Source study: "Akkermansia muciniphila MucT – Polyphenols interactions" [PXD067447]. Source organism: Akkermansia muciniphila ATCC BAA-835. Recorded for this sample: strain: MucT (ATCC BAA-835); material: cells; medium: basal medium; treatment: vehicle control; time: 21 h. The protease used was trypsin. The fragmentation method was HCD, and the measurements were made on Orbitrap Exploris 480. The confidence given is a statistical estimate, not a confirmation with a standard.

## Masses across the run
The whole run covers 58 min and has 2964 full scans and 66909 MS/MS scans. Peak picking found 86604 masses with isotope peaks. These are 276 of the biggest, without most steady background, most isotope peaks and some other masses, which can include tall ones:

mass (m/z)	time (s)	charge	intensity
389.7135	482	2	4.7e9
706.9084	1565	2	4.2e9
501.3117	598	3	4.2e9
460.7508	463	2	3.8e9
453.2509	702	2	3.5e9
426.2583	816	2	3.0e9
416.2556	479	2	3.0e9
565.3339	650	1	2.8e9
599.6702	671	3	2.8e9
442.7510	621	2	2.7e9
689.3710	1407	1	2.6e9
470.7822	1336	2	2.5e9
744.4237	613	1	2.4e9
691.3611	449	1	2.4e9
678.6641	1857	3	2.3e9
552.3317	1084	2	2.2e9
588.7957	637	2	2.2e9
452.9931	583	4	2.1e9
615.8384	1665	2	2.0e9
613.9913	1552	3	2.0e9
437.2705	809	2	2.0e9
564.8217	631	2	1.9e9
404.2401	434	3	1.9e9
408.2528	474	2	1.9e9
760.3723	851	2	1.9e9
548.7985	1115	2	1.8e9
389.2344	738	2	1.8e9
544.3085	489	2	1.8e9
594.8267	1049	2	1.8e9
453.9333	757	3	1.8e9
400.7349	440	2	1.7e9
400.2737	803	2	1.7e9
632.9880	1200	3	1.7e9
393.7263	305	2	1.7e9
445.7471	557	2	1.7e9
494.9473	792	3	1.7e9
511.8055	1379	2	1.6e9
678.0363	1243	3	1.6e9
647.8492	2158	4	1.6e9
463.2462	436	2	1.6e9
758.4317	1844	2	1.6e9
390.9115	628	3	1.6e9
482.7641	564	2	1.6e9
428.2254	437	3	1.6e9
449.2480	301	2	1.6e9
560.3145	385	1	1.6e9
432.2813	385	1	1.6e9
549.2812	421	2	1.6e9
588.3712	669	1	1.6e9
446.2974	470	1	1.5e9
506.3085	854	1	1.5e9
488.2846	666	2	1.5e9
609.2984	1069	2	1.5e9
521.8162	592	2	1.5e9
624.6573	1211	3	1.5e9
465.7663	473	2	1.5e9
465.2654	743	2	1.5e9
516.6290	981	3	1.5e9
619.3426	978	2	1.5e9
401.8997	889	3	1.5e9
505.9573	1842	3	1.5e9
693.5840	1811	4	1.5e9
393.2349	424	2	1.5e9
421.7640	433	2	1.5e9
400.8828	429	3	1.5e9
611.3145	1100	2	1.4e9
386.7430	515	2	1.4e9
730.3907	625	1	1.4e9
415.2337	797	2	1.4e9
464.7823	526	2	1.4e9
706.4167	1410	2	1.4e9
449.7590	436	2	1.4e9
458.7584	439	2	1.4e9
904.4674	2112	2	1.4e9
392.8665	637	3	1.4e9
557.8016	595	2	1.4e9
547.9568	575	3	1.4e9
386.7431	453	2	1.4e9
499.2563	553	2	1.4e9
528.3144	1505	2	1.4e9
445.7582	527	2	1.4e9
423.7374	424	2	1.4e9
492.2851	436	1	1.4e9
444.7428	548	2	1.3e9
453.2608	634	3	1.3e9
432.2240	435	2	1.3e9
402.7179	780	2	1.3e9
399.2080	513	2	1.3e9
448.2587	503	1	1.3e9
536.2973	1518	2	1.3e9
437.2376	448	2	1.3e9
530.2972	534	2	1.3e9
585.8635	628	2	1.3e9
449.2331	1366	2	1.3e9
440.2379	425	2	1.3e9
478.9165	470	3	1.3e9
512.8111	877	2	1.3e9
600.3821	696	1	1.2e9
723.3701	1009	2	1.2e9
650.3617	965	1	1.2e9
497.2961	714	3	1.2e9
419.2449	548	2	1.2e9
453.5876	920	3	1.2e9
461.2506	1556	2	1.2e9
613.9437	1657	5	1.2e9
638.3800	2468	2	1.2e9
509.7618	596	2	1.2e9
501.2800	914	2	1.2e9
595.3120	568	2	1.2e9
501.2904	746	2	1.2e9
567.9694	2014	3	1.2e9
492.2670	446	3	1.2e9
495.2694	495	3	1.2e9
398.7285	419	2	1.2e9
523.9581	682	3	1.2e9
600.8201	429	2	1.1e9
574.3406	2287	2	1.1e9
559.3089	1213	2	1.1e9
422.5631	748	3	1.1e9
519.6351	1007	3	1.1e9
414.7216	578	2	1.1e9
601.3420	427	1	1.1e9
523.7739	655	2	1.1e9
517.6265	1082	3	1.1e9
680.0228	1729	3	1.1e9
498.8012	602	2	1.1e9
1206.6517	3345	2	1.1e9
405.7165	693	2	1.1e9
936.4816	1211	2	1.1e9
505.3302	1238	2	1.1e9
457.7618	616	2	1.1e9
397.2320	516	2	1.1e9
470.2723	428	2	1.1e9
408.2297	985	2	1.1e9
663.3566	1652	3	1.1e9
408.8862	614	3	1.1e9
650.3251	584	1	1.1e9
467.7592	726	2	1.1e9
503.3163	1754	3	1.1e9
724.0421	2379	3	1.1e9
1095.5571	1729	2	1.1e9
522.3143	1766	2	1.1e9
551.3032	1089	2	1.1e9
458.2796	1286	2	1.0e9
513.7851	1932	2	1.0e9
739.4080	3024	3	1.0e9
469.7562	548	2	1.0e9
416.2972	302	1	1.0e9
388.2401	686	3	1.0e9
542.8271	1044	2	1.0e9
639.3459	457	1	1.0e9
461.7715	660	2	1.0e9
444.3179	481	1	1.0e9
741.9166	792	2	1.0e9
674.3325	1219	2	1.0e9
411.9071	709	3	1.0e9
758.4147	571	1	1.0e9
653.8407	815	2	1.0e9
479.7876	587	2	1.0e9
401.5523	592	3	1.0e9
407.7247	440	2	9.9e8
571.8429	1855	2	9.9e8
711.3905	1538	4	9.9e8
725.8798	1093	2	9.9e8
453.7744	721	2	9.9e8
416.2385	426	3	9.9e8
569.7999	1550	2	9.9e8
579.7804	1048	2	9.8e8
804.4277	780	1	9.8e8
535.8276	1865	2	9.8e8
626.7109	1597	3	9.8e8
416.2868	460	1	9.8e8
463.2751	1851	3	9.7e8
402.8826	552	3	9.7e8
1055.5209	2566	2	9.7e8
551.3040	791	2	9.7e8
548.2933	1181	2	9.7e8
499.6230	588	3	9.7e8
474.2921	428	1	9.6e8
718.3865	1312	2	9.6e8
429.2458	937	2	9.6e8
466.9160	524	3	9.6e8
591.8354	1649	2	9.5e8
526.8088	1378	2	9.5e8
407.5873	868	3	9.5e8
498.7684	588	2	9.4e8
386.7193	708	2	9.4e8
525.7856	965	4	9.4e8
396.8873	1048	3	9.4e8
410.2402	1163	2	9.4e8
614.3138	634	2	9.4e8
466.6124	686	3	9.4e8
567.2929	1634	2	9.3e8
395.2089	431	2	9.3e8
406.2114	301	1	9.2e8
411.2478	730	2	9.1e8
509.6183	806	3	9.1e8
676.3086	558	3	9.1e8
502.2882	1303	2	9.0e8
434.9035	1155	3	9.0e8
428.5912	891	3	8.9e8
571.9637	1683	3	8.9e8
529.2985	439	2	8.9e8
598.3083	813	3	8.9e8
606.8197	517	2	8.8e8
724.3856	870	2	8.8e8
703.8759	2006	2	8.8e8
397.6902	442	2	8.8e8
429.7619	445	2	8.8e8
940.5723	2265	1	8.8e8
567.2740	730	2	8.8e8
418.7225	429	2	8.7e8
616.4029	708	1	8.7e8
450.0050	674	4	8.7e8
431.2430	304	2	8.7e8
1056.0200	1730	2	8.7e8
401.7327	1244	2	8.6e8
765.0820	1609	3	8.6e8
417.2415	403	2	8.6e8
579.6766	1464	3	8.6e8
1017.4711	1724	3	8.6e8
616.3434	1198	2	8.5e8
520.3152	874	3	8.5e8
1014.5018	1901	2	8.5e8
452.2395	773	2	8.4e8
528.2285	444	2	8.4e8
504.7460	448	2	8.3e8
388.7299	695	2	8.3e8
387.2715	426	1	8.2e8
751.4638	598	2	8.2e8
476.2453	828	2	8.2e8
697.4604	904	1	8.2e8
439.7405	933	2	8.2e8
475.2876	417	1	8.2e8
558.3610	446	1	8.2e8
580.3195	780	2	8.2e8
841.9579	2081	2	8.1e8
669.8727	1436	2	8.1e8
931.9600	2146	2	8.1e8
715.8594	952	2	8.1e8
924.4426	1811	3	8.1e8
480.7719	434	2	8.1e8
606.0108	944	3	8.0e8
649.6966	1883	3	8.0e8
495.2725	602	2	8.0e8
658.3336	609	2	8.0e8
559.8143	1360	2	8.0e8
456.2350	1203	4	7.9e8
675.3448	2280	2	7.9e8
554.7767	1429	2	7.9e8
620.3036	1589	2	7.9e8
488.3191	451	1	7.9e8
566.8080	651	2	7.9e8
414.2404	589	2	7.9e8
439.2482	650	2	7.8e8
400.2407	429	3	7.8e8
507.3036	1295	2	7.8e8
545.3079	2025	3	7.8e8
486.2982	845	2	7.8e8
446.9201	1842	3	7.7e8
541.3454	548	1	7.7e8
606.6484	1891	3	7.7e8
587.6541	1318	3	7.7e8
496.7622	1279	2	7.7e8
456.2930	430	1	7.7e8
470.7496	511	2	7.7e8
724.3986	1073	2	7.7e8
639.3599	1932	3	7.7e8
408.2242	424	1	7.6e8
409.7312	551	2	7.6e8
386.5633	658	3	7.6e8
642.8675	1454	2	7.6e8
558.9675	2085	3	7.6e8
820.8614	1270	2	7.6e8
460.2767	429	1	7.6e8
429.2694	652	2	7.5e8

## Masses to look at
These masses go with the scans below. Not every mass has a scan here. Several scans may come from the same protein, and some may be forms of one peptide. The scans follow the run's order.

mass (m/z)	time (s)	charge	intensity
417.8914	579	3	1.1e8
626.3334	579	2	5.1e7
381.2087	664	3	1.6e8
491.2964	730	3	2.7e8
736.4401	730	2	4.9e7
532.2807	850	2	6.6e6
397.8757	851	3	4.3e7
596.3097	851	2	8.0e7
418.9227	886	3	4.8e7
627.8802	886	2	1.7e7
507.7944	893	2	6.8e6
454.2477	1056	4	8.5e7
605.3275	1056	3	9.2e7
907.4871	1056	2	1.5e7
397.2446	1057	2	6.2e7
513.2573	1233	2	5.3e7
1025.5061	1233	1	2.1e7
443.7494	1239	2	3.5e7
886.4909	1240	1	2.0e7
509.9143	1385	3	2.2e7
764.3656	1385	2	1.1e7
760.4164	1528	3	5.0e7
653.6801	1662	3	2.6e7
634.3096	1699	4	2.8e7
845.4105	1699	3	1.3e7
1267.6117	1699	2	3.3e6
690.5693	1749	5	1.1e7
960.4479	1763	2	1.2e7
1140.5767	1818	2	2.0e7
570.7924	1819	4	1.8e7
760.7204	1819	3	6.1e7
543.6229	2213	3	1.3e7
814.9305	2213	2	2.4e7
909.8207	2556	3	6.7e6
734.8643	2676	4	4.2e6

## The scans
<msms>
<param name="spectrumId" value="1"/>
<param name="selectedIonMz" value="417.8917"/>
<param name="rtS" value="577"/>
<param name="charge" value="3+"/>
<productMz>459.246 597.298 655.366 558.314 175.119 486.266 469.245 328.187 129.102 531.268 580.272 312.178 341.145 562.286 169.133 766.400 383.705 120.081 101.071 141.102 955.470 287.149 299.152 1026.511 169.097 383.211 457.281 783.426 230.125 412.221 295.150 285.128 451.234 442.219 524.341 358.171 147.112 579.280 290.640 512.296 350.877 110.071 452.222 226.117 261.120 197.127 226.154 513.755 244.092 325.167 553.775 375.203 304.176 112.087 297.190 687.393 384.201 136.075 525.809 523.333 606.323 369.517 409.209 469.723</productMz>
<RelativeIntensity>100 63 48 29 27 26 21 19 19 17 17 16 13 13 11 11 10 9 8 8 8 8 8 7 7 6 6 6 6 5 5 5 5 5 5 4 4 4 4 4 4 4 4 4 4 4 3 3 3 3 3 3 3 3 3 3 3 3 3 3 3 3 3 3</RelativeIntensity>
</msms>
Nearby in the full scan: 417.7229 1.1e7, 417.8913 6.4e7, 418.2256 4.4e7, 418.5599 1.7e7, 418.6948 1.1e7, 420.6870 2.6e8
Explained peaks:
mz,ion
175.119,y1
312.178,y2
459.246,y3
230.125,y3++
558.314,y4
655.366,y5
328.187,y5++
783.426,y6
955.470,y8
1026.511,y9
513.755,y9++
562.286,y10++
226.154,b2
297.190,b3
469.245,b5
597.298,b6
299.152,b6++
295.150,y2-NH3
442.219,y3-NH3
766.400,y6-NH3
383.705,y6-NH3++
469.723,y8-NH3++
553.775,y10-NH3++
169.097,b4-NH3++
226.117,b5-H2O++
580.272,b6-NH3
290.640,b6-NH3++
169.133,int. PV-CO
197.127,int. PV
244.092,int. DQ
341.145,int. DQP
384.201,int. VFH
101.071,Q immonium
110.071,H immonium
112.087,R-NH3 immonium
120.081,F immonium
Sequence: KPAGDQPVFHR
Probability correct: 99%

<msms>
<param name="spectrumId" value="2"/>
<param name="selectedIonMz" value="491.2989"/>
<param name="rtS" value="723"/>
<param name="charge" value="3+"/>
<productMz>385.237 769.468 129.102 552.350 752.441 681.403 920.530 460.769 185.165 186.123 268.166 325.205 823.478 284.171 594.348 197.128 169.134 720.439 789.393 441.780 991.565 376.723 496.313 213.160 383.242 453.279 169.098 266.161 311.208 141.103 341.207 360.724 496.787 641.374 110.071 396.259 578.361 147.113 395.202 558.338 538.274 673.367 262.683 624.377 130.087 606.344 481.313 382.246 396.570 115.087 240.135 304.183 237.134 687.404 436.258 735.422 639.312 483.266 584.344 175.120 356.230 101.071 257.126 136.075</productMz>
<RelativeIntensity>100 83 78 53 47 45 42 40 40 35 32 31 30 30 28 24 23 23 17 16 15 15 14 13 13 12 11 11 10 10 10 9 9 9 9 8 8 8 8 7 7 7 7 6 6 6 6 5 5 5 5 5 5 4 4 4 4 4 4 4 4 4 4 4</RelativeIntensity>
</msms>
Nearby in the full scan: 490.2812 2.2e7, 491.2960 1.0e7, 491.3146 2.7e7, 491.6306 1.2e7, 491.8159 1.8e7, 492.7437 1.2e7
Explained peaks:
mz,ion
147.113,y1
284.171,y2
383.242,y3
624.377,y5
681.403,y6
341.207,y6++
752.441,y7
376.723,y7++
823.478,y8
920.530,y9
460.769,y9++
991.565,y10
594.348,y12++
396.570,y12+++
382.246,b4
481.313,b5
552.350,b6
325.205,b7++
720.439,b8
360.724,b8++
130.087,y1-NH3
266.161,y2-H2O
304.183,y5-NH3++
268.166,b3-NH3
129.102,a2
141.103,int. AP-CO
169.098,int. AP
169.134,int. PV-CO
185.165,int. LV-CO
186.123,int. GK
197.128,int. PV
213.160,int. LV
237.134,int. VH
240.135,int. APA
257.126,int. AGQ
396.259,int. KPVA
436.258,int. PVAPA
101.071,Q immonium
110.071,H immonium
Sequence: VGKPVAPAAGQLVHK
Probability correct: 99%

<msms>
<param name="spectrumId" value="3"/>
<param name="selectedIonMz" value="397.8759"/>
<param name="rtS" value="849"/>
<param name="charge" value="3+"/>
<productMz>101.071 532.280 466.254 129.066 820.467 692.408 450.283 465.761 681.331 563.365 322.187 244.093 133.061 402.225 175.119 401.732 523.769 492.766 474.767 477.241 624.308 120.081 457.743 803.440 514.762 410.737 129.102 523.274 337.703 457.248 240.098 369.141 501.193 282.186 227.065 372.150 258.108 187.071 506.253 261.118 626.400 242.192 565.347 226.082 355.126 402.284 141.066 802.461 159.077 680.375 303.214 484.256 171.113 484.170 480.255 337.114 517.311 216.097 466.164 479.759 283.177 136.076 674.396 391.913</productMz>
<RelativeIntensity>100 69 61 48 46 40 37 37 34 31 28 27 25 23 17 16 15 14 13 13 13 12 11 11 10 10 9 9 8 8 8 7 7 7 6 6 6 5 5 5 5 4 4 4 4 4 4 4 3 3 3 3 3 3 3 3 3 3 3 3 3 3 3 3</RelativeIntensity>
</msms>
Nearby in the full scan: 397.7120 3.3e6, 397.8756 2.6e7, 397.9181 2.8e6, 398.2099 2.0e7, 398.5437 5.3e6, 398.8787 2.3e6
Explained peaks:
mz,ion
175.119,y1
322.187,y2
450.283,y3
563.365,y4
282.186,y4++
692.408,y5
820.467,y6
410.737,y6++
474.767,y7++
532.280,y8++
129.066,b2
244.093,b3
372.150,b4
674.396,y5-H2O
337.703,y5-H2O++
802.461,y6-H2O
803.440,y6-NH3
401.732,y6-H2O++
402.225,y6-NH3++
465.761,y7-H2O++
466.254,y7-NH3++
523.274,y8-H2O++
523.769,y8-NH3++
226.082,b3-H2O
355.126,b4-NH3
101.071,a2
216.097,a3
159.077,int. AD-CO
187.071,int. AD
240.098,int. QE-H2O
258.108,int. QE
501.193,int. DQQE
120.081,F immonium
Sequence: GADQQEIKFR
Probability correct: 99%
Looks chimeric with: RKLLDYVKR/3 at m/z 397.58, with y2 303.214, y3 402.284, y4 565.347, b5 626.400, y5 680.375

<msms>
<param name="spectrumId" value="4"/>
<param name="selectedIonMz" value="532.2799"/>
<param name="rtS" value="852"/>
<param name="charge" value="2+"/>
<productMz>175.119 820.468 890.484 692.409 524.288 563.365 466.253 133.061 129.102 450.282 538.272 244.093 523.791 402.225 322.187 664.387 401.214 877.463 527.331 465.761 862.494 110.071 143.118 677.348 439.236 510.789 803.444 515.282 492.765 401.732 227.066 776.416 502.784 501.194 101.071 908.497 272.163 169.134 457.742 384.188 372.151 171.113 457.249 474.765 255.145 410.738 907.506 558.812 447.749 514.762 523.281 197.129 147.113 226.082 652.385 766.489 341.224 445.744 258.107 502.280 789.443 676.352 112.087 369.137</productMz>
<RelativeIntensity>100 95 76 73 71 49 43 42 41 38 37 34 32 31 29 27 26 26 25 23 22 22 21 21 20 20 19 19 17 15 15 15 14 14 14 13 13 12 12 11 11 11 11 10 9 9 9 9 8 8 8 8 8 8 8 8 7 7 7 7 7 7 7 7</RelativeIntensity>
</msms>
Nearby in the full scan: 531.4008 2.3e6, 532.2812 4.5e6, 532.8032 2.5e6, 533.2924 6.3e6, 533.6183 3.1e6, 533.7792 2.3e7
Relative to scan 3, the neutral mass is about 128.06 Da lighter. The two peak together, so the shorter may have broken off the longer in the ion source. Recurring here: scan 3's y1, y2, y3, y4, y5, y6, y6++ and y7++. Shifted by that mass: that scan's b4 to 244.093 (b2 here).
Explained peaks:
mz,ion
175.119,y1
322.187,y2
450.282,y3
563.365,y4
692.409,y5
820.468,y6
410.738,y6++
474.765,y7++
244.093,b2
372.151,b3
501.194,b4
803.444,y6-NH3
401.732,y6-H2O++
402.225,y6-NH3++
465.761,y7-H2O++
466.253,y7-NH3++
226.082,b2-H2O
227.066,b2-NH3
258.107,int. QE
101.071,Q immonium
112.087,R-NH3 immonium
Sequence: DQQEIKFR
Probability correct: 99%

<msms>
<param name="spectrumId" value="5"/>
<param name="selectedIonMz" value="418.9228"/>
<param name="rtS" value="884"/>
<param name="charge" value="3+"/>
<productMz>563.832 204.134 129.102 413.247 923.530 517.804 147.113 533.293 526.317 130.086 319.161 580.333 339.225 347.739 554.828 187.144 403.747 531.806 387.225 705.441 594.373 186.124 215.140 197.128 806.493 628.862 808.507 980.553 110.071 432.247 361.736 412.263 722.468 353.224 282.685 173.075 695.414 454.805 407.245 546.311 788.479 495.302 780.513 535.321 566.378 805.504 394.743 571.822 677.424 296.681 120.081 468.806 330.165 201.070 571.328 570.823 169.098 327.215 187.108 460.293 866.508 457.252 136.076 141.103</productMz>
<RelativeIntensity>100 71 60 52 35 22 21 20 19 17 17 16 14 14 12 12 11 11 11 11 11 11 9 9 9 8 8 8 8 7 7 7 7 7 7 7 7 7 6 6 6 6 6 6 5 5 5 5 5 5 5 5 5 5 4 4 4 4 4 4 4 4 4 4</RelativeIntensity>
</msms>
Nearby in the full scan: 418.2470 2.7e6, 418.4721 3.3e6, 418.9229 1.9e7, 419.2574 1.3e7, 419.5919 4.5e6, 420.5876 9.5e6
Explained peaks:
mz,ion
147.113,y1
204.134,y2
319.161,y3
432.247,y4
533.293,y5
535.321,y10++
563.832,y11++
186.124,b2
722.468,b7
361.736,b7++
412.263,b8++
468.806,b9++
526.317,b10++
554.828,b11++
129.102,y1-H2O
130.086,y1-NH3
187.108,y2-NH3
169.098,b2-NH3
141.103,b3-H2O++
495.302,b5-NH3
296.681,b6-NH3++
705.441,b7-NH3
353.224,b7-NH3++
805.504,b8-H2O
806.493,b8-NH3
403.747,b8-NH3++
460.293,b9-NH3++
517.804,b10-NH3++
546.311,b11-NH3++
413.247,precursor-NH3+++
187.144,int. IT-CO
197.128,int. IT-H2O
215.140,int. IT
327.215,int. GIR
330.165,int. TLD
Sequence: KGIRGPITLDGK
Probability correct: 99%

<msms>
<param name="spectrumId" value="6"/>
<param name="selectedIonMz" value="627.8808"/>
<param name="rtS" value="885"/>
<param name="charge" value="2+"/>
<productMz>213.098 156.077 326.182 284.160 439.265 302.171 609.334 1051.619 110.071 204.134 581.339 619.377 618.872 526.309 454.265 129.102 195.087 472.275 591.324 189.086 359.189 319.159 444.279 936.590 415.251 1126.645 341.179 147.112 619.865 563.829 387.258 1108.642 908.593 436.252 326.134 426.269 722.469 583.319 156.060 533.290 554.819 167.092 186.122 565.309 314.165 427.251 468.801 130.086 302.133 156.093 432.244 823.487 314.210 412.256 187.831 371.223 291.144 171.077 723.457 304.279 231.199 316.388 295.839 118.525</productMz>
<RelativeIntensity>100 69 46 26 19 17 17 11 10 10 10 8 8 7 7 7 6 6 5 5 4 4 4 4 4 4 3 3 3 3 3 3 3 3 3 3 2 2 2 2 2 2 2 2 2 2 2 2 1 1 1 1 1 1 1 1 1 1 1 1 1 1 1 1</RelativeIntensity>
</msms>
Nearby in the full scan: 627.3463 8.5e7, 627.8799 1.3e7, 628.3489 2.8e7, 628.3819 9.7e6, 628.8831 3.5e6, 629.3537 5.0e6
The same neutral mass as scan 5, at another charge and at about the same time. Recurring here: that scan's b10++, b11++, y1, y2, y3, y4, y5 and y11++.
Explained peaks:
mz,ion
147.112,y1
204.134,y2
319.159,y3
432.244,y4
533.290,y5
1126.645,y11
563.829,y11++
186.122,b2
722.469,b7
412.256,b8++
936.590,b9
468.801,b9++
1051.619,b10
526.309,b10++
1108.642,b11
554.819,b11++
129.102,y1-H2O
130.086,y1-NH3
302.133,y3-NH3
908.593,a9
618.872,precursor-H2O++
619.377,precursor-H2O++ isotope
Sequence: KGIRGPITLDGK
Probability correct: 99%

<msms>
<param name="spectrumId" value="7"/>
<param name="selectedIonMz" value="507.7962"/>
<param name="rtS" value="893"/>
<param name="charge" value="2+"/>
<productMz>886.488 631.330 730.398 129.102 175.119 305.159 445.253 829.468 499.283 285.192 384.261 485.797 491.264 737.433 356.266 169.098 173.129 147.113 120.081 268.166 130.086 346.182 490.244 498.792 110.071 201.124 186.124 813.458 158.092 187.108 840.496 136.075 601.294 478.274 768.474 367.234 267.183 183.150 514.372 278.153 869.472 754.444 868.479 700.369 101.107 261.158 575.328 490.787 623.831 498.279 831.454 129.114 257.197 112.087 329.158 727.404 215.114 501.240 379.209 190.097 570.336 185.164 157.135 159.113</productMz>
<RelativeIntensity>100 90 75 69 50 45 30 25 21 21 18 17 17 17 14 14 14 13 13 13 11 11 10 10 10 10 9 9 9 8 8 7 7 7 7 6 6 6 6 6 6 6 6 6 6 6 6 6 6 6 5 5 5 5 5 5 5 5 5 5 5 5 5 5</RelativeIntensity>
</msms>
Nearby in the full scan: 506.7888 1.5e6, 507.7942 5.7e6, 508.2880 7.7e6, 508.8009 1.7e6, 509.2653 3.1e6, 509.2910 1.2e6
Explained peaks:
mz,ion
175.119,y1
346.182,y3
445.253,y4
631.330,y5
730.398,y6
829.468,y7
886.488,y8
186.124,b2
285.192,b3
384.261,b4
570.336,b5
158.092,y1-NH3
215.114,y2-NH3
329.158,y3-NH3
869.472,y8-NH3
169.098,b2-NH3
267.183,b3-H2O
268.166,b3-NH3
367.234,b4-NH3
101.107,a1
257.197,a3
356.266,a4
498.792,precursor-H2O++
499.283,precursor-NH3++
112.087,R-NH3 immonium
129.114,R immonium
Sequence: KGVVWVNGR
Probability correct: 99%

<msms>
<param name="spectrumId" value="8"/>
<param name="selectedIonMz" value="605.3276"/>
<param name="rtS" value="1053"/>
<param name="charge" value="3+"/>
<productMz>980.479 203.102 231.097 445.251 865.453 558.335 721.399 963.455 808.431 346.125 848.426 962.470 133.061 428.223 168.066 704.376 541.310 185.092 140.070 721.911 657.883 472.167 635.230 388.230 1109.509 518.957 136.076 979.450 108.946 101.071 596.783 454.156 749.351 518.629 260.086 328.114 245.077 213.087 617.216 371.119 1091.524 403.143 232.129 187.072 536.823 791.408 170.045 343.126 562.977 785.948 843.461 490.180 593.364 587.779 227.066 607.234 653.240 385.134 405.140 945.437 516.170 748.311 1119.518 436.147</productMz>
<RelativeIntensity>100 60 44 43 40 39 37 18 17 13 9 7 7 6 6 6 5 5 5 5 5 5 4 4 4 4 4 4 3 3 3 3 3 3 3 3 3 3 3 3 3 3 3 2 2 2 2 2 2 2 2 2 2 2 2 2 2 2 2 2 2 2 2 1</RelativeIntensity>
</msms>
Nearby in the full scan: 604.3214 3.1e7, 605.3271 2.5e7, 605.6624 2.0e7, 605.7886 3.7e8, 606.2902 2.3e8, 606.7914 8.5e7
Against scan 3, this peptide measures about 622.36 Da heavier. Shifted by that mass, divided by the ion's charge: scan 3's y4++ to 593.364 (y10++ here), y6++ to 721.911 (y12++ here), y7++ to 785.948 (y13++ here), y8++ to 843.461 (y14++ here).
Explained peaks:
mz,ion
536.823,y9++
593.364,y10++
657.883,y11++
721.911,y12++
785.948,y13++
843.461,y14++
101.071,a2
Sequence: GADQQEIKFRAPVQAR
Probability correct: 90%
Looks chimeric with: TEDGSYLGRVN/2 at m/z 605.79, with y1 133.061, b2 231.097, y2 232.129, b3 346.125, y3 388.230, y4 445.251, b5 490.180, y5 558.335, b6 653.240, y6 721.399, y7 808.431, y8 865.453, b9 979.450, y9 980.479

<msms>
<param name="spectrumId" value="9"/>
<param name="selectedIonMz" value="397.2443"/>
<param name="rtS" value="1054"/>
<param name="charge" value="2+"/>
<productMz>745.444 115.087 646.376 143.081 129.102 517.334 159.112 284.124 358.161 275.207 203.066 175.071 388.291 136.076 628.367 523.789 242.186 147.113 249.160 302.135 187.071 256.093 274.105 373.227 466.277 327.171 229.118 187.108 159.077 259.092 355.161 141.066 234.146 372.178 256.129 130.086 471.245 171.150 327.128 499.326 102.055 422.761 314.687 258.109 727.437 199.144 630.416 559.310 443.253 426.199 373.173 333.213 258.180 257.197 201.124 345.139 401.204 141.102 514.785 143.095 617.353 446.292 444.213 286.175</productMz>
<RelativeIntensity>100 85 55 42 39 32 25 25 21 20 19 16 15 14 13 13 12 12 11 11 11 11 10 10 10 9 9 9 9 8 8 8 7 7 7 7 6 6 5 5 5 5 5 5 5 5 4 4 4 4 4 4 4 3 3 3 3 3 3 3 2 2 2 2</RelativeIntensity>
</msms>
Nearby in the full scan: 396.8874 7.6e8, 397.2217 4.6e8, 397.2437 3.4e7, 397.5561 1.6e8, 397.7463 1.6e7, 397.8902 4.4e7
Explained peaks:
mz,ion
147.113,y1
234.146,y2
333.213,y3
446.292,y4
517.334,y5
630.416,y6
129.102,y1-H2O
130.086,y1-NH3
499.326,y5-H2O
249.160,a2
136.076,Y immonium
Sequence: YIAIVSK
Probability correct: 45%
Also possible: YIALVSK [45%]
Looks chimeric with: AADSVVEELKK/3 at m/z 396.89, with b2 143.081, b3 258.109, y2 275.207, b4 345.139, y3 388.291, y5 646.376, y6 745.444

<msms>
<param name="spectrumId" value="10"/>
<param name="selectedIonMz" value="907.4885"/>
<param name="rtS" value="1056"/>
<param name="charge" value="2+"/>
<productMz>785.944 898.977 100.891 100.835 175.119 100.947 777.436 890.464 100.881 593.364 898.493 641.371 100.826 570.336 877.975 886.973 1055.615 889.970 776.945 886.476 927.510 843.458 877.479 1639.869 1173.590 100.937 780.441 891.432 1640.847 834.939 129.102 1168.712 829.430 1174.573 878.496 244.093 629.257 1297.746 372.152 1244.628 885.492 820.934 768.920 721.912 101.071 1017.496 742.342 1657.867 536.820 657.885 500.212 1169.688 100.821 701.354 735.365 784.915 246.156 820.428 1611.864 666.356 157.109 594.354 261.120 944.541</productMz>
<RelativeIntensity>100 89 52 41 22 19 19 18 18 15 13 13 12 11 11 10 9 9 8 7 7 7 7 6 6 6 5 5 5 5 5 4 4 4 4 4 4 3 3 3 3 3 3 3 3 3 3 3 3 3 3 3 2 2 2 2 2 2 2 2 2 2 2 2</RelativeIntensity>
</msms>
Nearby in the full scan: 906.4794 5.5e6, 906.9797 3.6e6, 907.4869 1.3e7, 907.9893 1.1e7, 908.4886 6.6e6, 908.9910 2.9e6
Same neutral mass as scan 8, at another charge and at about the same time. Shared peaks include that scan's y9++, y10++, y11++, y12++, y13++ and y14++.
Explained peaks:
mz,ion
175.119,y1
246.156,y2
570.336,y5
641.371,y6
944.541,y8
536.820,y9++
593.364,y10++
657.885,y11++
721.912,y12++
785.944,y13++
843.458,y14++
244.093,b3
372.152,b4
500.212,b5
629.257,b6
742.342,b7
1017.496,b9
1173.590,b10
1244.628,b11
784.915,b14++
1639.869,b15
820.428,b15++
157.109,y1-H2O
780.441,y7-NH3
927.510,y8-NH3
1055.615,y9-NH3
1168.712,y10-NH3
1297.746,y11-NH3
776.945,y13-H2O++
777.436,y13-NH3++
834.939,y14-NH3++
101.071,a2
1611.864,a15
898.493,precursor-H2O++
898.977,precursor-NH3++
820.934,b15++ isotope
Sequence: GADQQEIKFRAPVQAR
Probability correct: 99%

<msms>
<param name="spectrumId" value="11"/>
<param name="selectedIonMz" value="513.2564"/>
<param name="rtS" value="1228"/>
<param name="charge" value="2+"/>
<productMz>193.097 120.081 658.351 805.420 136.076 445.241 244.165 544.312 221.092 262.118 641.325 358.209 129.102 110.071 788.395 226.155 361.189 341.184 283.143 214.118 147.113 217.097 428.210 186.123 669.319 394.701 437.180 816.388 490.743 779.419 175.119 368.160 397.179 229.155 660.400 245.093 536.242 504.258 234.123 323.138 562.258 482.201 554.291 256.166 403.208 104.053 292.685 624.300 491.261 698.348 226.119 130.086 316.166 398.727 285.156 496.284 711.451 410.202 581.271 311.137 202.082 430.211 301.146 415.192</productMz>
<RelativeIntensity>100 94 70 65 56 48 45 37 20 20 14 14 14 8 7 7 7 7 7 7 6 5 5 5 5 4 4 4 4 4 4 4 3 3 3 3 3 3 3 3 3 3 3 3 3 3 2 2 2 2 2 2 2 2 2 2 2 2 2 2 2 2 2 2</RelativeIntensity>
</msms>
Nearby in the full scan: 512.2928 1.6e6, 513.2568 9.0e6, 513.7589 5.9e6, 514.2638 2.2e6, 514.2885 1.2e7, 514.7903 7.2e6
Explained peaks:
mz,ion
147.113,y1
244.165,y2
358.209,y3
445.241,y4
544.312,y5
658.351,y6
805.420,y7
221.092,b2
368.160,b3
482.201,b4
581.271,b5
129.102,y1-H2O
130.086,y1-NH3
226.155,y2-H2O
341.184,y3-NH3
428.210,y4-NH3
214.118,y4-H2O++
641.325,y6-NH3
788.395,y7-NH3
394.701,y7-NH3++
193.097,a2
202.082,int. SN
234.123,int. FN-CO
262.118,int. FN
283.143,int. YF-CO
311.137,int. YF
361.189,int. FNV
415.192,int. NVSN
120.081,F immonium
136.076,Y immonium
Sequence: GYFNVSNPK
Probability correct: 99%

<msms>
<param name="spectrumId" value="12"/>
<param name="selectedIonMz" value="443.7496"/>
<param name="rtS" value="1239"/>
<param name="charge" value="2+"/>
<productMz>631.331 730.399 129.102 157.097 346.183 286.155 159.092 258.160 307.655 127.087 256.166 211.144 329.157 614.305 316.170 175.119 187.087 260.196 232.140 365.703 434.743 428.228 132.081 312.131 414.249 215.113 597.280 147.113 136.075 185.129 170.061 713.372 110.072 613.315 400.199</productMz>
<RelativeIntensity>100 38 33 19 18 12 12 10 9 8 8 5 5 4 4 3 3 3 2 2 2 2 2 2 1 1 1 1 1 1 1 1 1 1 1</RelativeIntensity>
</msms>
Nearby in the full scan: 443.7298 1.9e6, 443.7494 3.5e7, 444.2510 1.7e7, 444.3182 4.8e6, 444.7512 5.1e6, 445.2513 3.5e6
Relative to scan 7, this peptide measures about 128.09 Da lighter. The peaks in common include that scan's y1, y3, y5 and y6. Moved by the same mass: that scan's b3 to 157.097 (b2 here), b4 to 256.166 (b3 here).
Explained peaks:
mz,ion
175.119,y1
232.140,y2
346.183,y3
631.331,y5
316.170,y5++
730.399,y6
365.703,y6++
157.097,b2
256.166,b3
215.113,y2-NH3
329.157,y3-NH3
428.228,y4-NH3
614.305,y5-NH3
307.655,y5-NH3++
713.372,y6-NH3
129.102,a2
434.743,precursor-H2O++
258.160,int. VW-CO
286.155,int. VW
400.199,int. WVN
159.092,W immonium
Sequence: GVVWVNGR
Probability correct: 99%

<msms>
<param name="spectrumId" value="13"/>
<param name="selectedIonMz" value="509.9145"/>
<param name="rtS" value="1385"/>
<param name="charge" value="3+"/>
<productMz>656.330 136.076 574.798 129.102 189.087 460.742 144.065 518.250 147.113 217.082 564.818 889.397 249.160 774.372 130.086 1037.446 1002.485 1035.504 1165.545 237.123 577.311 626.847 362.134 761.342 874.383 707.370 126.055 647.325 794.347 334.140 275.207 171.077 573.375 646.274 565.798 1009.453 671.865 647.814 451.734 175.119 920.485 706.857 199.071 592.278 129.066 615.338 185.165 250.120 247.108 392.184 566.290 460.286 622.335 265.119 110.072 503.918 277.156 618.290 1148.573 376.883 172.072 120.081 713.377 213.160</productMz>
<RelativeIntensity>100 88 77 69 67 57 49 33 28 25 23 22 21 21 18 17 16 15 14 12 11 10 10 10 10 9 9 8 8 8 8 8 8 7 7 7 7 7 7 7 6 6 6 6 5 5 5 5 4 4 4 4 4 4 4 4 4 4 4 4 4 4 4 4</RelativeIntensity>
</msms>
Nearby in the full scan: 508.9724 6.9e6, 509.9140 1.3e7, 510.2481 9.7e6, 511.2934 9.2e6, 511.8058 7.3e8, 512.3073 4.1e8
Explained peaks:
mz,ion
147.113,y1
275.207,y2
920.485,y7
460.742,y7++
1035.504,y8
574.798,y9++
656.330,y10++
706.857,y11++
217.082,b2
129.102,y1-H2O
130.086,y1-NH3
451.734,y7-H2O++
565.798,y9-H2O++
566.290,y9-NH3++
647.325,y10-H2O++
647.814,y10-NH3++
199.071,b2-H2O
362.134,b3-H2O
189.087,a2
237.123,int. TY-CO
247.108,int. TY-H2O
249.160,int. YL-CO
265.119,int. TY
277.156,int. YL
392.184,int. YLD
136.076,Y immonium
Sequence: DTYLDMRDGWKK
Probability correct: 99%

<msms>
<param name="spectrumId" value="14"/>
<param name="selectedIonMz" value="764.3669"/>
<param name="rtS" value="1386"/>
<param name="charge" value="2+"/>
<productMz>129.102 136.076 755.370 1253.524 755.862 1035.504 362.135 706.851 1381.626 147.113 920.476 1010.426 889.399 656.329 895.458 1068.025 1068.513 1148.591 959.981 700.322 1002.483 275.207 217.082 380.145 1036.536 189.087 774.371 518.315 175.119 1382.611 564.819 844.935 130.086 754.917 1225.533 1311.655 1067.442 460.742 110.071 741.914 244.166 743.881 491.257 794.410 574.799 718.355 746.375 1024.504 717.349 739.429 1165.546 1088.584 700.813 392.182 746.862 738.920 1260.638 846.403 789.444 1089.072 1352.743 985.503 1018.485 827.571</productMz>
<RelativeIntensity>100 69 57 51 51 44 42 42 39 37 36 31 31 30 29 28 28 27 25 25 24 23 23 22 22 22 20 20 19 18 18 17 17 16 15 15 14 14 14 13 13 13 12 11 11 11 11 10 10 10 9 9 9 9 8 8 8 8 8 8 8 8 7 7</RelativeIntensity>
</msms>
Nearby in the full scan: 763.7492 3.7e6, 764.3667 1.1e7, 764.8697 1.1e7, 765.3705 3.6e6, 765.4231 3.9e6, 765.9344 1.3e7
Same neutral mass as scan 13, at another charge and at about the same time. Shared peaks include that scan's y1, y2, y7, y7++, y8, y9++, y10++ and y11++.
Explained peaks:
mz,ion
147.113,y1
275.207,y2
789.444,y6
920.476,y7
460.742,y7++
1035.504,y8
1148.591,y9
574.799,y9++
1311.655,y10
656.329,y10++
706.851,y11++
217.082,b2
380.145,b3
1010.426,b8
1067.442,b9
1253.524,b10
1381.626,b11
129.102,y1-H2O
130.086,y1-NH3
1018.485,y8-NH3
362.135,b3-H2O
189.087,a2
1225.533,a10
392.182,int. YLD
136.076,Y immonium
Sequence: DTYLDMRDGWKK
Probability correct: 99%

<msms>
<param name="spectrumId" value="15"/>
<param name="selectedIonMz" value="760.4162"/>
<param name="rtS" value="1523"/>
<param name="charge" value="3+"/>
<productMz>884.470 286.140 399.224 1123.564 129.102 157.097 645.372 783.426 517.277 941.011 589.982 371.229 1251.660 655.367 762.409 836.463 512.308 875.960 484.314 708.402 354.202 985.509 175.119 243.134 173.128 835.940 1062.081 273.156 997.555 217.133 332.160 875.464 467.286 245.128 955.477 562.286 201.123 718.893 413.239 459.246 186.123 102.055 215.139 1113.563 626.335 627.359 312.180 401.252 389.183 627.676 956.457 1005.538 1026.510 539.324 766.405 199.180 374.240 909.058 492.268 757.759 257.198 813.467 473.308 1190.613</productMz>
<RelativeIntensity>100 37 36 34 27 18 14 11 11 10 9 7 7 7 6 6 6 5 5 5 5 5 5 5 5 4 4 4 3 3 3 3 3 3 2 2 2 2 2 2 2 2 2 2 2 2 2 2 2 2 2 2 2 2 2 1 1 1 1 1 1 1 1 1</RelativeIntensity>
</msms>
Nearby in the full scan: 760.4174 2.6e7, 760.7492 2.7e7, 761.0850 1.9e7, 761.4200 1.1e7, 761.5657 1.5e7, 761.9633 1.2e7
Explained peaks:
mz,ion
175.119,y1
312.180,y2
459.246,y3
655.367,y5
783.426,y6
955.477,y8
1026.510,y9
1123.564,y10
562.286,y10++
1251.660,y11
626.335,y11++
718.893,y13++
762.409,y14++
835.940,y15++
884.470,y16++
941.011,y17++
997.555,y18++
1062.081,y19++
157.097,b2
286.140,b3
399.224,b4
512.308,b5
766.405,y6-NH3
875.464,y16-H2O++
875.960,y16-NH3++
129.102,a2
371.229,a4
484.314,a5
186.123,int. GK
215.139,int. EL-CO
217.133,int. PF-CO
243.134,int. EL
245.128,int. PF
257.198,int. KK
273.156,int. SGK
332.160,int. PFS
389.183,int. PFSG
401.252,int. SGKK
517.277,int. PFSGK
645.372,int. PFSGKK
102.055,E immonium
Sequence: GVELIPFSGKKPAGDQPVFHR
Probability correct: 50%
Also possible: GVELLPFSGKKPAGDQPVFHR [50%]
Looks chimeric with: TVENADGNFVVLNK/2 at m/z 760.39, with b2 201.123, y3 374.240, y4 473.308, y9 1005.538, y11 1190.613

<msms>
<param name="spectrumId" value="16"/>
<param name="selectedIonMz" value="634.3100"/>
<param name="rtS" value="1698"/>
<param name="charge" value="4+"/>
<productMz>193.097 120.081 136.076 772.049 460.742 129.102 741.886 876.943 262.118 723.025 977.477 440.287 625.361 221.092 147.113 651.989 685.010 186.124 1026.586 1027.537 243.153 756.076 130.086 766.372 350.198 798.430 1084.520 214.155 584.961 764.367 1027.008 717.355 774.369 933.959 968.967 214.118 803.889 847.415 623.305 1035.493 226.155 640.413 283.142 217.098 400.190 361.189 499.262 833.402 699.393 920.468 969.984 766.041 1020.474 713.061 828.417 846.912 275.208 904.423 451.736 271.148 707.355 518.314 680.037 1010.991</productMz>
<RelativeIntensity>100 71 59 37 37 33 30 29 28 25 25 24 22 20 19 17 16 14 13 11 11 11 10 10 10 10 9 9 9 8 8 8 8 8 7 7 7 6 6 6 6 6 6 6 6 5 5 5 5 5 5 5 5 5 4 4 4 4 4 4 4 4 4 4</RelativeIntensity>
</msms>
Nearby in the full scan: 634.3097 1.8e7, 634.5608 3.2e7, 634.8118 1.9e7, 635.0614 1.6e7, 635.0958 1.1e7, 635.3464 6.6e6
Relative to scan 13, the neutral mass is about 1006.49 Da heavier. The peaks in common include scan 13's y1, y2, y7, y7++ and y8.
Explained peaks:
mz,ion
147.113,y1
275.208,y2
518.314,y4
920.468,y7
460.742,y7++
1035.493,y8
764.367,y12++
828.417,y13++
876.943,y14++
584.961,y14+++
933.959,y15++
977.477,y16++
651.989,y16+++
1027.008,y17++
685.010,y17+++
723.025,y18+++
772.049,y19+++
221.092,b2
129.102,y1-H2O
130.086,y1-NH3
451.736,y7-H2O++
968.967,y16-NH3++
193.097,a2
186.124,int. NV-CO
214.118,int. NV
226.155,int. PK
262.118,int. FN
361.189,int. FNV
120.081,F immonium
136.076,Y immonium
Sequence: GYFNVSNPKDTYLDMRDGWKK
Probability correct: 99%

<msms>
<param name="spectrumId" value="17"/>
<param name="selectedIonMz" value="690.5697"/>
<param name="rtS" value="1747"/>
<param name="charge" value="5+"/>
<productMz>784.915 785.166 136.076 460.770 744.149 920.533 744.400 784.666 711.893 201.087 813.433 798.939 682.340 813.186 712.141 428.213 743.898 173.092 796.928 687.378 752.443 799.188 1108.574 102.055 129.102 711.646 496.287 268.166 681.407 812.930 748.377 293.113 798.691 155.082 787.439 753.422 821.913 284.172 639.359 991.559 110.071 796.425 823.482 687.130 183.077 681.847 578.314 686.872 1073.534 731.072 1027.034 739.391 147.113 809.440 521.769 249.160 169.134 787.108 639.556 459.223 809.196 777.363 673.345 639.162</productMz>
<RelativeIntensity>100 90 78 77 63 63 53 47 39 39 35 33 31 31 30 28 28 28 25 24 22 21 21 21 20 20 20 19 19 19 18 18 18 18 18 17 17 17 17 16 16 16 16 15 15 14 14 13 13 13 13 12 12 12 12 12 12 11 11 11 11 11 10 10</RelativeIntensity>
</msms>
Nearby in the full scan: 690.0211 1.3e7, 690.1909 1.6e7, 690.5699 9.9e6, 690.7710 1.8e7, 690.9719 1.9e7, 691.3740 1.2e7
Compared with scan 2, the neutral mass is about 1976.94 Da heavier. The peaks in common include that scan's y1, y2, y6, y7, y8, y9, y9++ and y10.
Explained peaks:
mz,ion
147.113,y1
284.172,y2
681.407,y6
752.443,y7
823.482,y8
920.533,y9
460.770,y9++
991.559,y10
496.287,y10++
731.072,y21+++
787.108,y23+++
201.087,b2
129.102,y1-H2O
183.077,b2-H2O
459.223,b4-H2O
102.055,a1
173.092,a2
268.166,int. PVA
110.071,H immonium
136.076,Y immonium
787.439,y23+++ isotope
Sequence: EAIYEVNRDPAMADVFRVGKPVAPAAGQLVHK
Probability correct: 90%

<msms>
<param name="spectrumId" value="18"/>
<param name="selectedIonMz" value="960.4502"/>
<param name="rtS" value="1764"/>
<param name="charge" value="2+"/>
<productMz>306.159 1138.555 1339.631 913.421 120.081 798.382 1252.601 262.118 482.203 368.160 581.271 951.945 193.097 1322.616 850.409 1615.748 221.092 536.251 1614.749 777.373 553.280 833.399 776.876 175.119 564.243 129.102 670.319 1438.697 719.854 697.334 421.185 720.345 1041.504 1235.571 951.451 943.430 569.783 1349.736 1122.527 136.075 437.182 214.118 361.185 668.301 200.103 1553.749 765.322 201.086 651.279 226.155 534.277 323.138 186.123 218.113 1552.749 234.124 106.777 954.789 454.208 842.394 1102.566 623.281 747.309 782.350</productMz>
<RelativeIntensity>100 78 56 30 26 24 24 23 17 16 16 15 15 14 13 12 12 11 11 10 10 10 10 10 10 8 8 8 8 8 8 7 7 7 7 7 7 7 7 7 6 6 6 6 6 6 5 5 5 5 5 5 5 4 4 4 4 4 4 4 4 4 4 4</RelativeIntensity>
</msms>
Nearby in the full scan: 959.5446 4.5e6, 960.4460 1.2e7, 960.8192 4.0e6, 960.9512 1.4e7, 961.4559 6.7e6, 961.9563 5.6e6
Relative to scan 16, this peptide measures about 614.33 Da lighter. Shared peaks include that scan's b2. Moved by the same mass, divided by the ion's charge: scan 16's y14++ to 569.783 (y9++ here), y16++ to 670.319 (y11++ here), y17++ to 719.854 (y12++ here).
Explained peaks:
mz,ion
175.119,y1
306.159,y2
421.185,y3
697.334,y5
798.382,y6
1041.504,y8
1138.555,y9
569.783,y9++
1252.601,y10
1339.631,y11
670.319,y11++
1438.697,y12
719.854,y12++
1552.749,y13
776.876,y13++
850.409,y14++
221.092,b2
368.160,b3
482.203,b4
581.271,b5
668.301,b6
782.350,b7
1122.527,b10
1614.749,b14
1235.571,y10-NH3
1322.616,y11-NH3
564.243,b5-NH3
651.279,b6-NH3
765.322,b7-NH3
193.097,a2
454.208,a4
553.280,a5
951.451,precursor-H2O++
951.945,precursor-NH3++
186.123,int. NV-CO
214.118,int. NV
226.155,int. PK
234.124,int. FN-CO
262.118,int. FN
361.185,int. FNV
120.081,F immonium
136.075,Y immonium
777.373,y13++ isotope
1553.749,y13 isotope
1615.748,b14 isotope
Sequence: GYFNVSNPKDTYLDMR
Probability correct: 99%

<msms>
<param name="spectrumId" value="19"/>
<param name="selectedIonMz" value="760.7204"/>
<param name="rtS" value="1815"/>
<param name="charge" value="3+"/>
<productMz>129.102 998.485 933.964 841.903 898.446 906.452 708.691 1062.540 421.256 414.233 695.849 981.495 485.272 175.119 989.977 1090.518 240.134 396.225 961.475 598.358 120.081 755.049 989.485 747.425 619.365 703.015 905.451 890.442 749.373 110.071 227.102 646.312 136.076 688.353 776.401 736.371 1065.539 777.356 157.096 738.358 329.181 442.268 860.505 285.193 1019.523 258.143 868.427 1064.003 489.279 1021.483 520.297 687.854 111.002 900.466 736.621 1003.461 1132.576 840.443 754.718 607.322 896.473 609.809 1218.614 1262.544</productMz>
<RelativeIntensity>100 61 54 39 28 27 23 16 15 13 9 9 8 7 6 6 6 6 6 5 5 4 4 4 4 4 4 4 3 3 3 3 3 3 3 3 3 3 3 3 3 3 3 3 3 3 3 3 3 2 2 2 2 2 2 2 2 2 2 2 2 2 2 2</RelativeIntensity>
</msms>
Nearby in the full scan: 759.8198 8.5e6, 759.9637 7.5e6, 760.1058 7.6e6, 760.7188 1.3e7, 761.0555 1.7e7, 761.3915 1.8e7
Explained peaks:
mz,ion
175.119,y1
421.256,y3
607.322,y5
738.358,y6
906.452,y8
1021.483,y9
646.312,y11++
695.849,y12++
841.903,y14++
898.446,y15++
933.964,y16++
998.485,y17++
1062.540,y18++
708.691,y18+++
157.096,b2
285.193,b3
414.233,b4
485.272,b5
598.358,b6
687.854,b12++
1003.461,y9-H2O
989.485,y17-H2O++
989.977,y17-NH3++
396.225,b4-H2O
129.102,a2
754.718,precursor-H2O+++
755.049,precursor-NH3+++
240.134,int. KE-H2O
258.143,int. KE
329.181,int. KEA
442.268,int. KEAI
120.081,F immonium
136.076,Y immonium
688.353,b12++ isotope
Sequence: GVKEAIYEVNRDPAMADVFR
Probability correct: 99%

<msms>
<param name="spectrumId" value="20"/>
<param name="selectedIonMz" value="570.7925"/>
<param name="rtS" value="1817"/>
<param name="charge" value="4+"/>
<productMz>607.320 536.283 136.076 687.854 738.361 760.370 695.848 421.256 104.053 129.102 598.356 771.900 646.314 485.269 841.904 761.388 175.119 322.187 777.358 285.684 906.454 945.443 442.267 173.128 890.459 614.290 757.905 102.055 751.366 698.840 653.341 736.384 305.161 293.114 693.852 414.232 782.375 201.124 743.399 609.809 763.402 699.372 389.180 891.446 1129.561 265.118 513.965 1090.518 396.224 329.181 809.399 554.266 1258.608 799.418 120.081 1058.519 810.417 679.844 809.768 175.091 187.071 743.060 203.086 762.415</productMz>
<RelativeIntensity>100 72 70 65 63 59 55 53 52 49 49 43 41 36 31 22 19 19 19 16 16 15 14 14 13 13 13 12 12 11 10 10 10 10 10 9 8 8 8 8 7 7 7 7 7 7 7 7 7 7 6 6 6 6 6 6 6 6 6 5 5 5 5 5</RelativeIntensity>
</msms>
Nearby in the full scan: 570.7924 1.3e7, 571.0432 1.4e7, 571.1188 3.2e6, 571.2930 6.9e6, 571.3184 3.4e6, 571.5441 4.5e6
The same neutral mass as scan 19, in a different charge state and at about the same time. Recurring here: scan 19's y1, y3, y5, y6, y8, y11++, y12++ and y14++.
Explained peaks:
mz,ion
175.119,y1
322.187,y2
421.256,y3
536.283,y4
607.320,y5
738.361,y6
809.399,y7
906.454,y8
646.314,y11++
695.848,y12++
760.370,y13++
841.904,y14++
414.232,b4
485.269,b5
598.356,b6
890.459,b8
687.854,b12++
736.384,b13++
771.900,b14++
305.161,y2-NH3
751.366,y13-H2O++
396.224,b4-H2O
129.102,a2
175.091,int. AM-CO
187.071,int. AD
203.086,int. AM
265.118,int. YE-CO
293.114,int. YE
329.181,int. KEA
442.267,int. KEAI
102.055,E immonium
104.053,M immonium
120.081,F immonium
136.076,Y immonium
Sequence: GVKEAIYEVNRDPAMADVFR
Probability correct: 99%

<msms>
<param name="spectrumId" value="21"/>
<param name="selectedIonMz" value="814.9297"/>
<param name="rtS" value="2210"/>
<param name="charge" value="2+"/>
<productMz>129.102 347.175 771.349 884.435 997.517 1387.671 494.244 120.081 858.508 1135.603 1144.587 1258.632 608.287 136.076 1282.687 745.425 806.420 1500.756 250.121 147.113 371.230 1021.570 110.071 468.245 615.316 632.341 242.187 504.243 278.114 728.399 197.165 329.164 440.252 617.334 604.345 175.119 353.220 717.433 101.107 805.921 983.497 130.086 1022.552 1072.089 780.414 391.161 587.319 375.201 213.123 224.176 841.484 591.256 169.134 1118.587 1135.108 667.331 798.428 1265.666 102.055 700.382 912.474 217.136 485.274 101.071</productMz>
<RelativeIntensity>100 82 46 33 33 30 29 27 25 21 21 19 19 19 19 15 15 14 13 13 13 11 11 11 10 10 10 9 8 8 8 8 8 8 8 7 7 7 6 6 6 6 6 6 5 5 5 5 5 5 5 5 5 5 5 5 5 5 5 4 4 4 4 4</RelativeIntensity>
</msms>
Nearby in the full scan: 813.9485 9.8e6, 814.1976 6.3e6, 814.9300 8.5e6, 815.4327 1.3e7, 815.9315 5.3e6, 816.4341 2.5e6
Explained peaks:
mz,ion
147.113,y1
250.121,y2
347.175,y3
494.244,y4
608.287,y5
771.349,y6
884.435,y7
997.517,y8
1144.587,y9
1258.632,y10
1387.671,y11
1500.756,y12
242.187,b2
371.230,b3
485.274,b4
632.341,b5
745.425,b6
858.508,b7
1021.570,b8
1282.687,b10
129.102,y1-H2O
130.086,y1-NH3
329.164,y3-H2O
591.256,y5-NH3
224.176,b2-H2O
353.220,b3-H2O
468.245,b4-NH3
615.316,b5-NH3
728.399,b6-NH3
841.484,b7-NH3
1118.587,b9-NH3
1265.666,b10-NH3
101.107,a1
604.345,a5
717.433,a6
805.921,precursor-H2O++
806.420,precursor-NH3++
278.114,int. YN
375.201,int. NFL
391.161,int. ENF
504.243,int. LENF
102.055,E immonium
120.081,F immonium
136.076,Y immonium
Sequence: KLENFLIYNFPCK
Probability correct: 99%

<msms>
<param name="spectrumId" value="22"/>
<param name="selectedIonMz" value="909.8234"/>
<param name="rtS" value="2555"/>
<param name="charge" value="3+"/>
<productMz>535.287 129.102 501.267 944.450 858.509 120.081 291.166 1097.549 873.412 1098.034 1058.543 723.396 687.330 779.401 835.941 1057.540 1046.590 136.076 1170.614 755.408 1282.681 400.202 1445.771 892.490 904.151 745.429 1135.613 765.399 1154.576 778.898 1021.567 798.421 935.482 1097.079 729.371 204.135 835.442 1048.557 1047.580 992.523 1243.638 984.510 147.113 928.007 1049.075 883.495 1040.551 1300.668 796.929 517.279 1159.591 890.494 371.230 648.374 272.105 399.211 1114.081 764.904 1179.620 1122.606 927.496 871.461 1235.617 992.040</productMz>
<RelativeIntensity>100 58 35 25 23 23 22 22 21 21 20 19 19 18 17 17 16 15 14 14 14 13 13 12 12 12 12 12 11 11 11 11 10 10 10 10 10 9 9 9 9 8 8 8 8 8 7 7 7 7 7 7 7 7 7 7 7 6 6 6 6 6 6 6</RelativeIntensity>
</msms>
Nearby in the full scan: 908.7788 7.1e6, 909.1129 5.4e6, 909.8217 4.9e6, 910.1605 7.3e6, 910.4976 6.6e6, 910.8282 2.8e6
Explained peaks:
mz,ion
147.113,y1
204.135,y2
291.166,y3
535.287,y5
648.374,y6
890.494,y8
1046.590,y10
1445.771,y13
723.396,y13++
796.929,y14++
935.482,y16++
1048.557,y18++
1243.638,y21++
371.230,b3
745.429,b6
858.509,b7
1021.567,b8
1135.613,b9
1282.681,b10
1040.551,b17++
1097.079,b18++
129.102,y1-H2O
517.279,y5-H2O
1170.614,y20-NH3++
904.151,precursor-NH3+++
272.105,int. PC(+71.04)
400.202,int. PC(+71.04)K
120.081,F immonium
136.076,Y immonium
Sequence: KLENFLIYNFPC(+71.04)KGVELIPFSGK
Probability correct: 35%
Also possible: KLENFLIYNFPC(+71.04)KGVELLPFSGK [35%]; none of these [30%]

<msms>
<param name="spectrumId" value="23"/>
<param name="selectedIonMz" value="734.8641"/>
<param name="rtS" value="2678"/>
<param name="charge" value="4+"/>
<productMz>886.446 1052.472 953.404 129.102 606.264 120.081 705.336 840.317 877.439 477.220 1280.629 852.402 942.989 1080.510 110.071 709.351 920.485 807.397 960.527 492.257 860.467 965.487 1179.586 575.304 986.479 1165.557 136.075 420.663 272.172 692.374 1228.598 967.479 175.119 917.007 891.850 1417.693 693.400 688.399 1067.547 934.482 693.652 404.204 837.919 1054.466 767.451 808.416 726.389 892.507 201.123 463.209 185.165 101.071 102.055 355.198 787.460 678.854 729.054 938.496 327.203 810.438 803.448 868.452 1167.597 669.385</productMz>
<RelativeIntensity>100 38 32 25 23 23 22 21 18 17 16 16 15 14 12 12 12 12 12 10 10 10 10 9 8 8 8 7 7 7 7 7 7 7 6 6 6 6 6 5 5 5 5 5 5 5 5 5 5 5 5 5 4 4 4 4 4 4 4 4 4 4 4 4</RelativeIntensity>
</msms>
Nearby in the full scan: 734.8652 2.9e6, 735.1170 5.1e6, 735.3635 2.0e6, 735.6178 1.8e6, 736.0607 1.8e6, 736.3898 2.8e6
Explained peaks:
mz,ion
175.119,y1
477.220,y4
606.264,y5
705.336,y6
852.402,y7
965.487,y8
1080.510,y9
1179.586,y10
1280.629,y11
1417.693,y12
709.351,y12++
837.919,y15++
886.446,y16++
942.989,y17++
840.317,b7
420.663,b7++
953.404,b8
1052.472,b9
1165.557,b10
986.479,b18++
877.439,y16-H2O++
934.482,y17-NH3++
201.123,int. TV
355.198,int. IPSG
492.257,int. PSGLH
101.071,Q immonium
102.055,E immonium
110.071,H immonium
120.081,F immonium
136.075,Y immonium
Sequence: YKQDSCDIVIPSGLHTVDIFVENMGR
Probability correct: 99%

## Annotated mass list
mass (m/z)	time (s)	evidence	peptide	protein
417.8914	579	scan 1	KPAGDQPVFHR	Beta-galactosidase (B2UM60)
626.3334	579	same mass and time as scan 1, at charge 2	KPAGDQPVFHR	Beta-galactosidase (B2UM60)
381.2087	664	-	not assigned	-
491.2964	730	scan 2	VGKPVAPAAGQLVHK	Beta-galactosidase (B2UM60)
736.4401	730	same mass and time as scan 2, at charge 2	VGKPVAPAAGQLVHK	Beta-galactosidase (B2UM60)
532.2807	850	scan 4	DQQEIKFR	Beta-galactosidase (B2UM60)
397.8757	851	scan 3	GADQQEIKFR	Beta-galactosidase (B2UM60)
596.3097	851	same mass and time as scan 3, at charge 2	GADQQEIKFR	Beta-galactosidase (B2UM60)
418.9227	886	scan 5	KGIRGPITLDGK	Beta-galactosidase (B2UM60)
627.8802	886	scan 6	KGIRGPITLDGK	Beta-galactosidase (B2UM60)
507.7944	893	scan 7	KGVVWVNGR	Beta-galactosidase (B2UM60)
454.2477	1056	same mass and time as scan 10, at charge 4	GADQQEIKFRAPVQAR	Beta-galactosidase (B2UM60)
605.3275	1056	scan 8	GADQQEIKFRAPVQAR	Beta-galactosidase (B2UM60)
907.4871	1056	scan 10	GADQQEIKFRAPVQAR	Beta-galactosidase (B2UM60)
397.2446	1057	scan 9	YIAIVSK (I or L uncertain)	Beta-galactosidase (B2UM60)
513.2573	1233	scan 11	GYFNVSNPK	Beta-galactosidase (B2UM60)
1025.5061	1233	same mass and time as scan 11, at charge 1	GYFNVSNPK	Beta-galactosidase (B2UM60)
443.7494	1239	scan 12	GVVWVNGR	Beta-galactosidase (B2UM60)
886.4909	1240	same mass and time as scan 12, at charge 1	GVVWVNGR	Beta-galactosidase (B2UM60)
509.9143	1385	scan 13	DTYLDMRDGWKK	Beta-galactosidase (B2UM60)
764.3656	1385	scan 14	DTYLDMRDGWKK	Beta-galactosidase (B2UM60)
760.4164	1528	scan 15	GVELIPFSGKKPAGDQPVFHR (I or L uncertain)	Beta-galactosidase (B2UM60)
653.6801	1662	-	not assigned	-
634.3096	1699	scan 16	GYFNVSNPKDTYLDMRDGWKK	Beta-galactosidase (B2UM60)
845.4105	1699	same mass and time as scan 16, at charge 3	GYFNVSNPKDTYLDMRDGWKK	Beta-galactosidase (B2UM60)
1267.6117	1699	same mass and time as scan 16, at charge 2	GYFNVSNPKDTYLDMRDGWKK	Beta-galactosidase (B2UM60)
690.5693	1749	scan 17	EAIYEVNRDPAMADVFRVGKPVAPAAGQLVHK	Beta-galactosidase (B2UM60)
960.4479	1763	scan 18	GYFNVSNPKDTYLDMR	Beta-galactosidase (B2UM60)
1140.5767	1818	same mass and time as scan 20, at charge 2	GVKEAIYEVNRDPAMADVFR	Beta-galactosidase (B2UM60)
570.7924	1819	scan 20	GVKEAIYEVNRDPAMADVFR	Beta-galactosidase (B2UM60)
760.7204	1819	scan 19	GVKEAIYEVNRDPAMADVFR	Beta-galactosidase (B2UM60)
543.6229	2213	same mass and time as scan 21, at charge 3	KLENFLIYNFPCK	Beta-galactosidase (B2UM60)
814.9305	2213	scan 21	KLENFLIYNFPCK	Beta-galactosidase (B2UM60)
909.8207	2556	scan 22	KLENFLIYNFPC(+71.04)KGVELIPFSGK (only a guess)	Beta-galactosidase (B2UM60), if the peptide is right
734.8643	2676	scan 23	YKQDSCDIVIPSGLHTVDIFVENMGR	Beta-galactosidase (B2UM60)

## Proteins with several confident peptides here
- Scans 1, 2, 3, 4, 5, 6, 7, 8, 9, 10, 11, 12, 13, 14, 15, 16, 17, 18, 19, 20, 21 and 23: 18 peptides of Beta-galactosidase (Amuc_1686, B2UM60). These scans cover residues 450-475, 487-561, 603-637 and 643-665 of its 780 residues. Scan 22 may belong here too.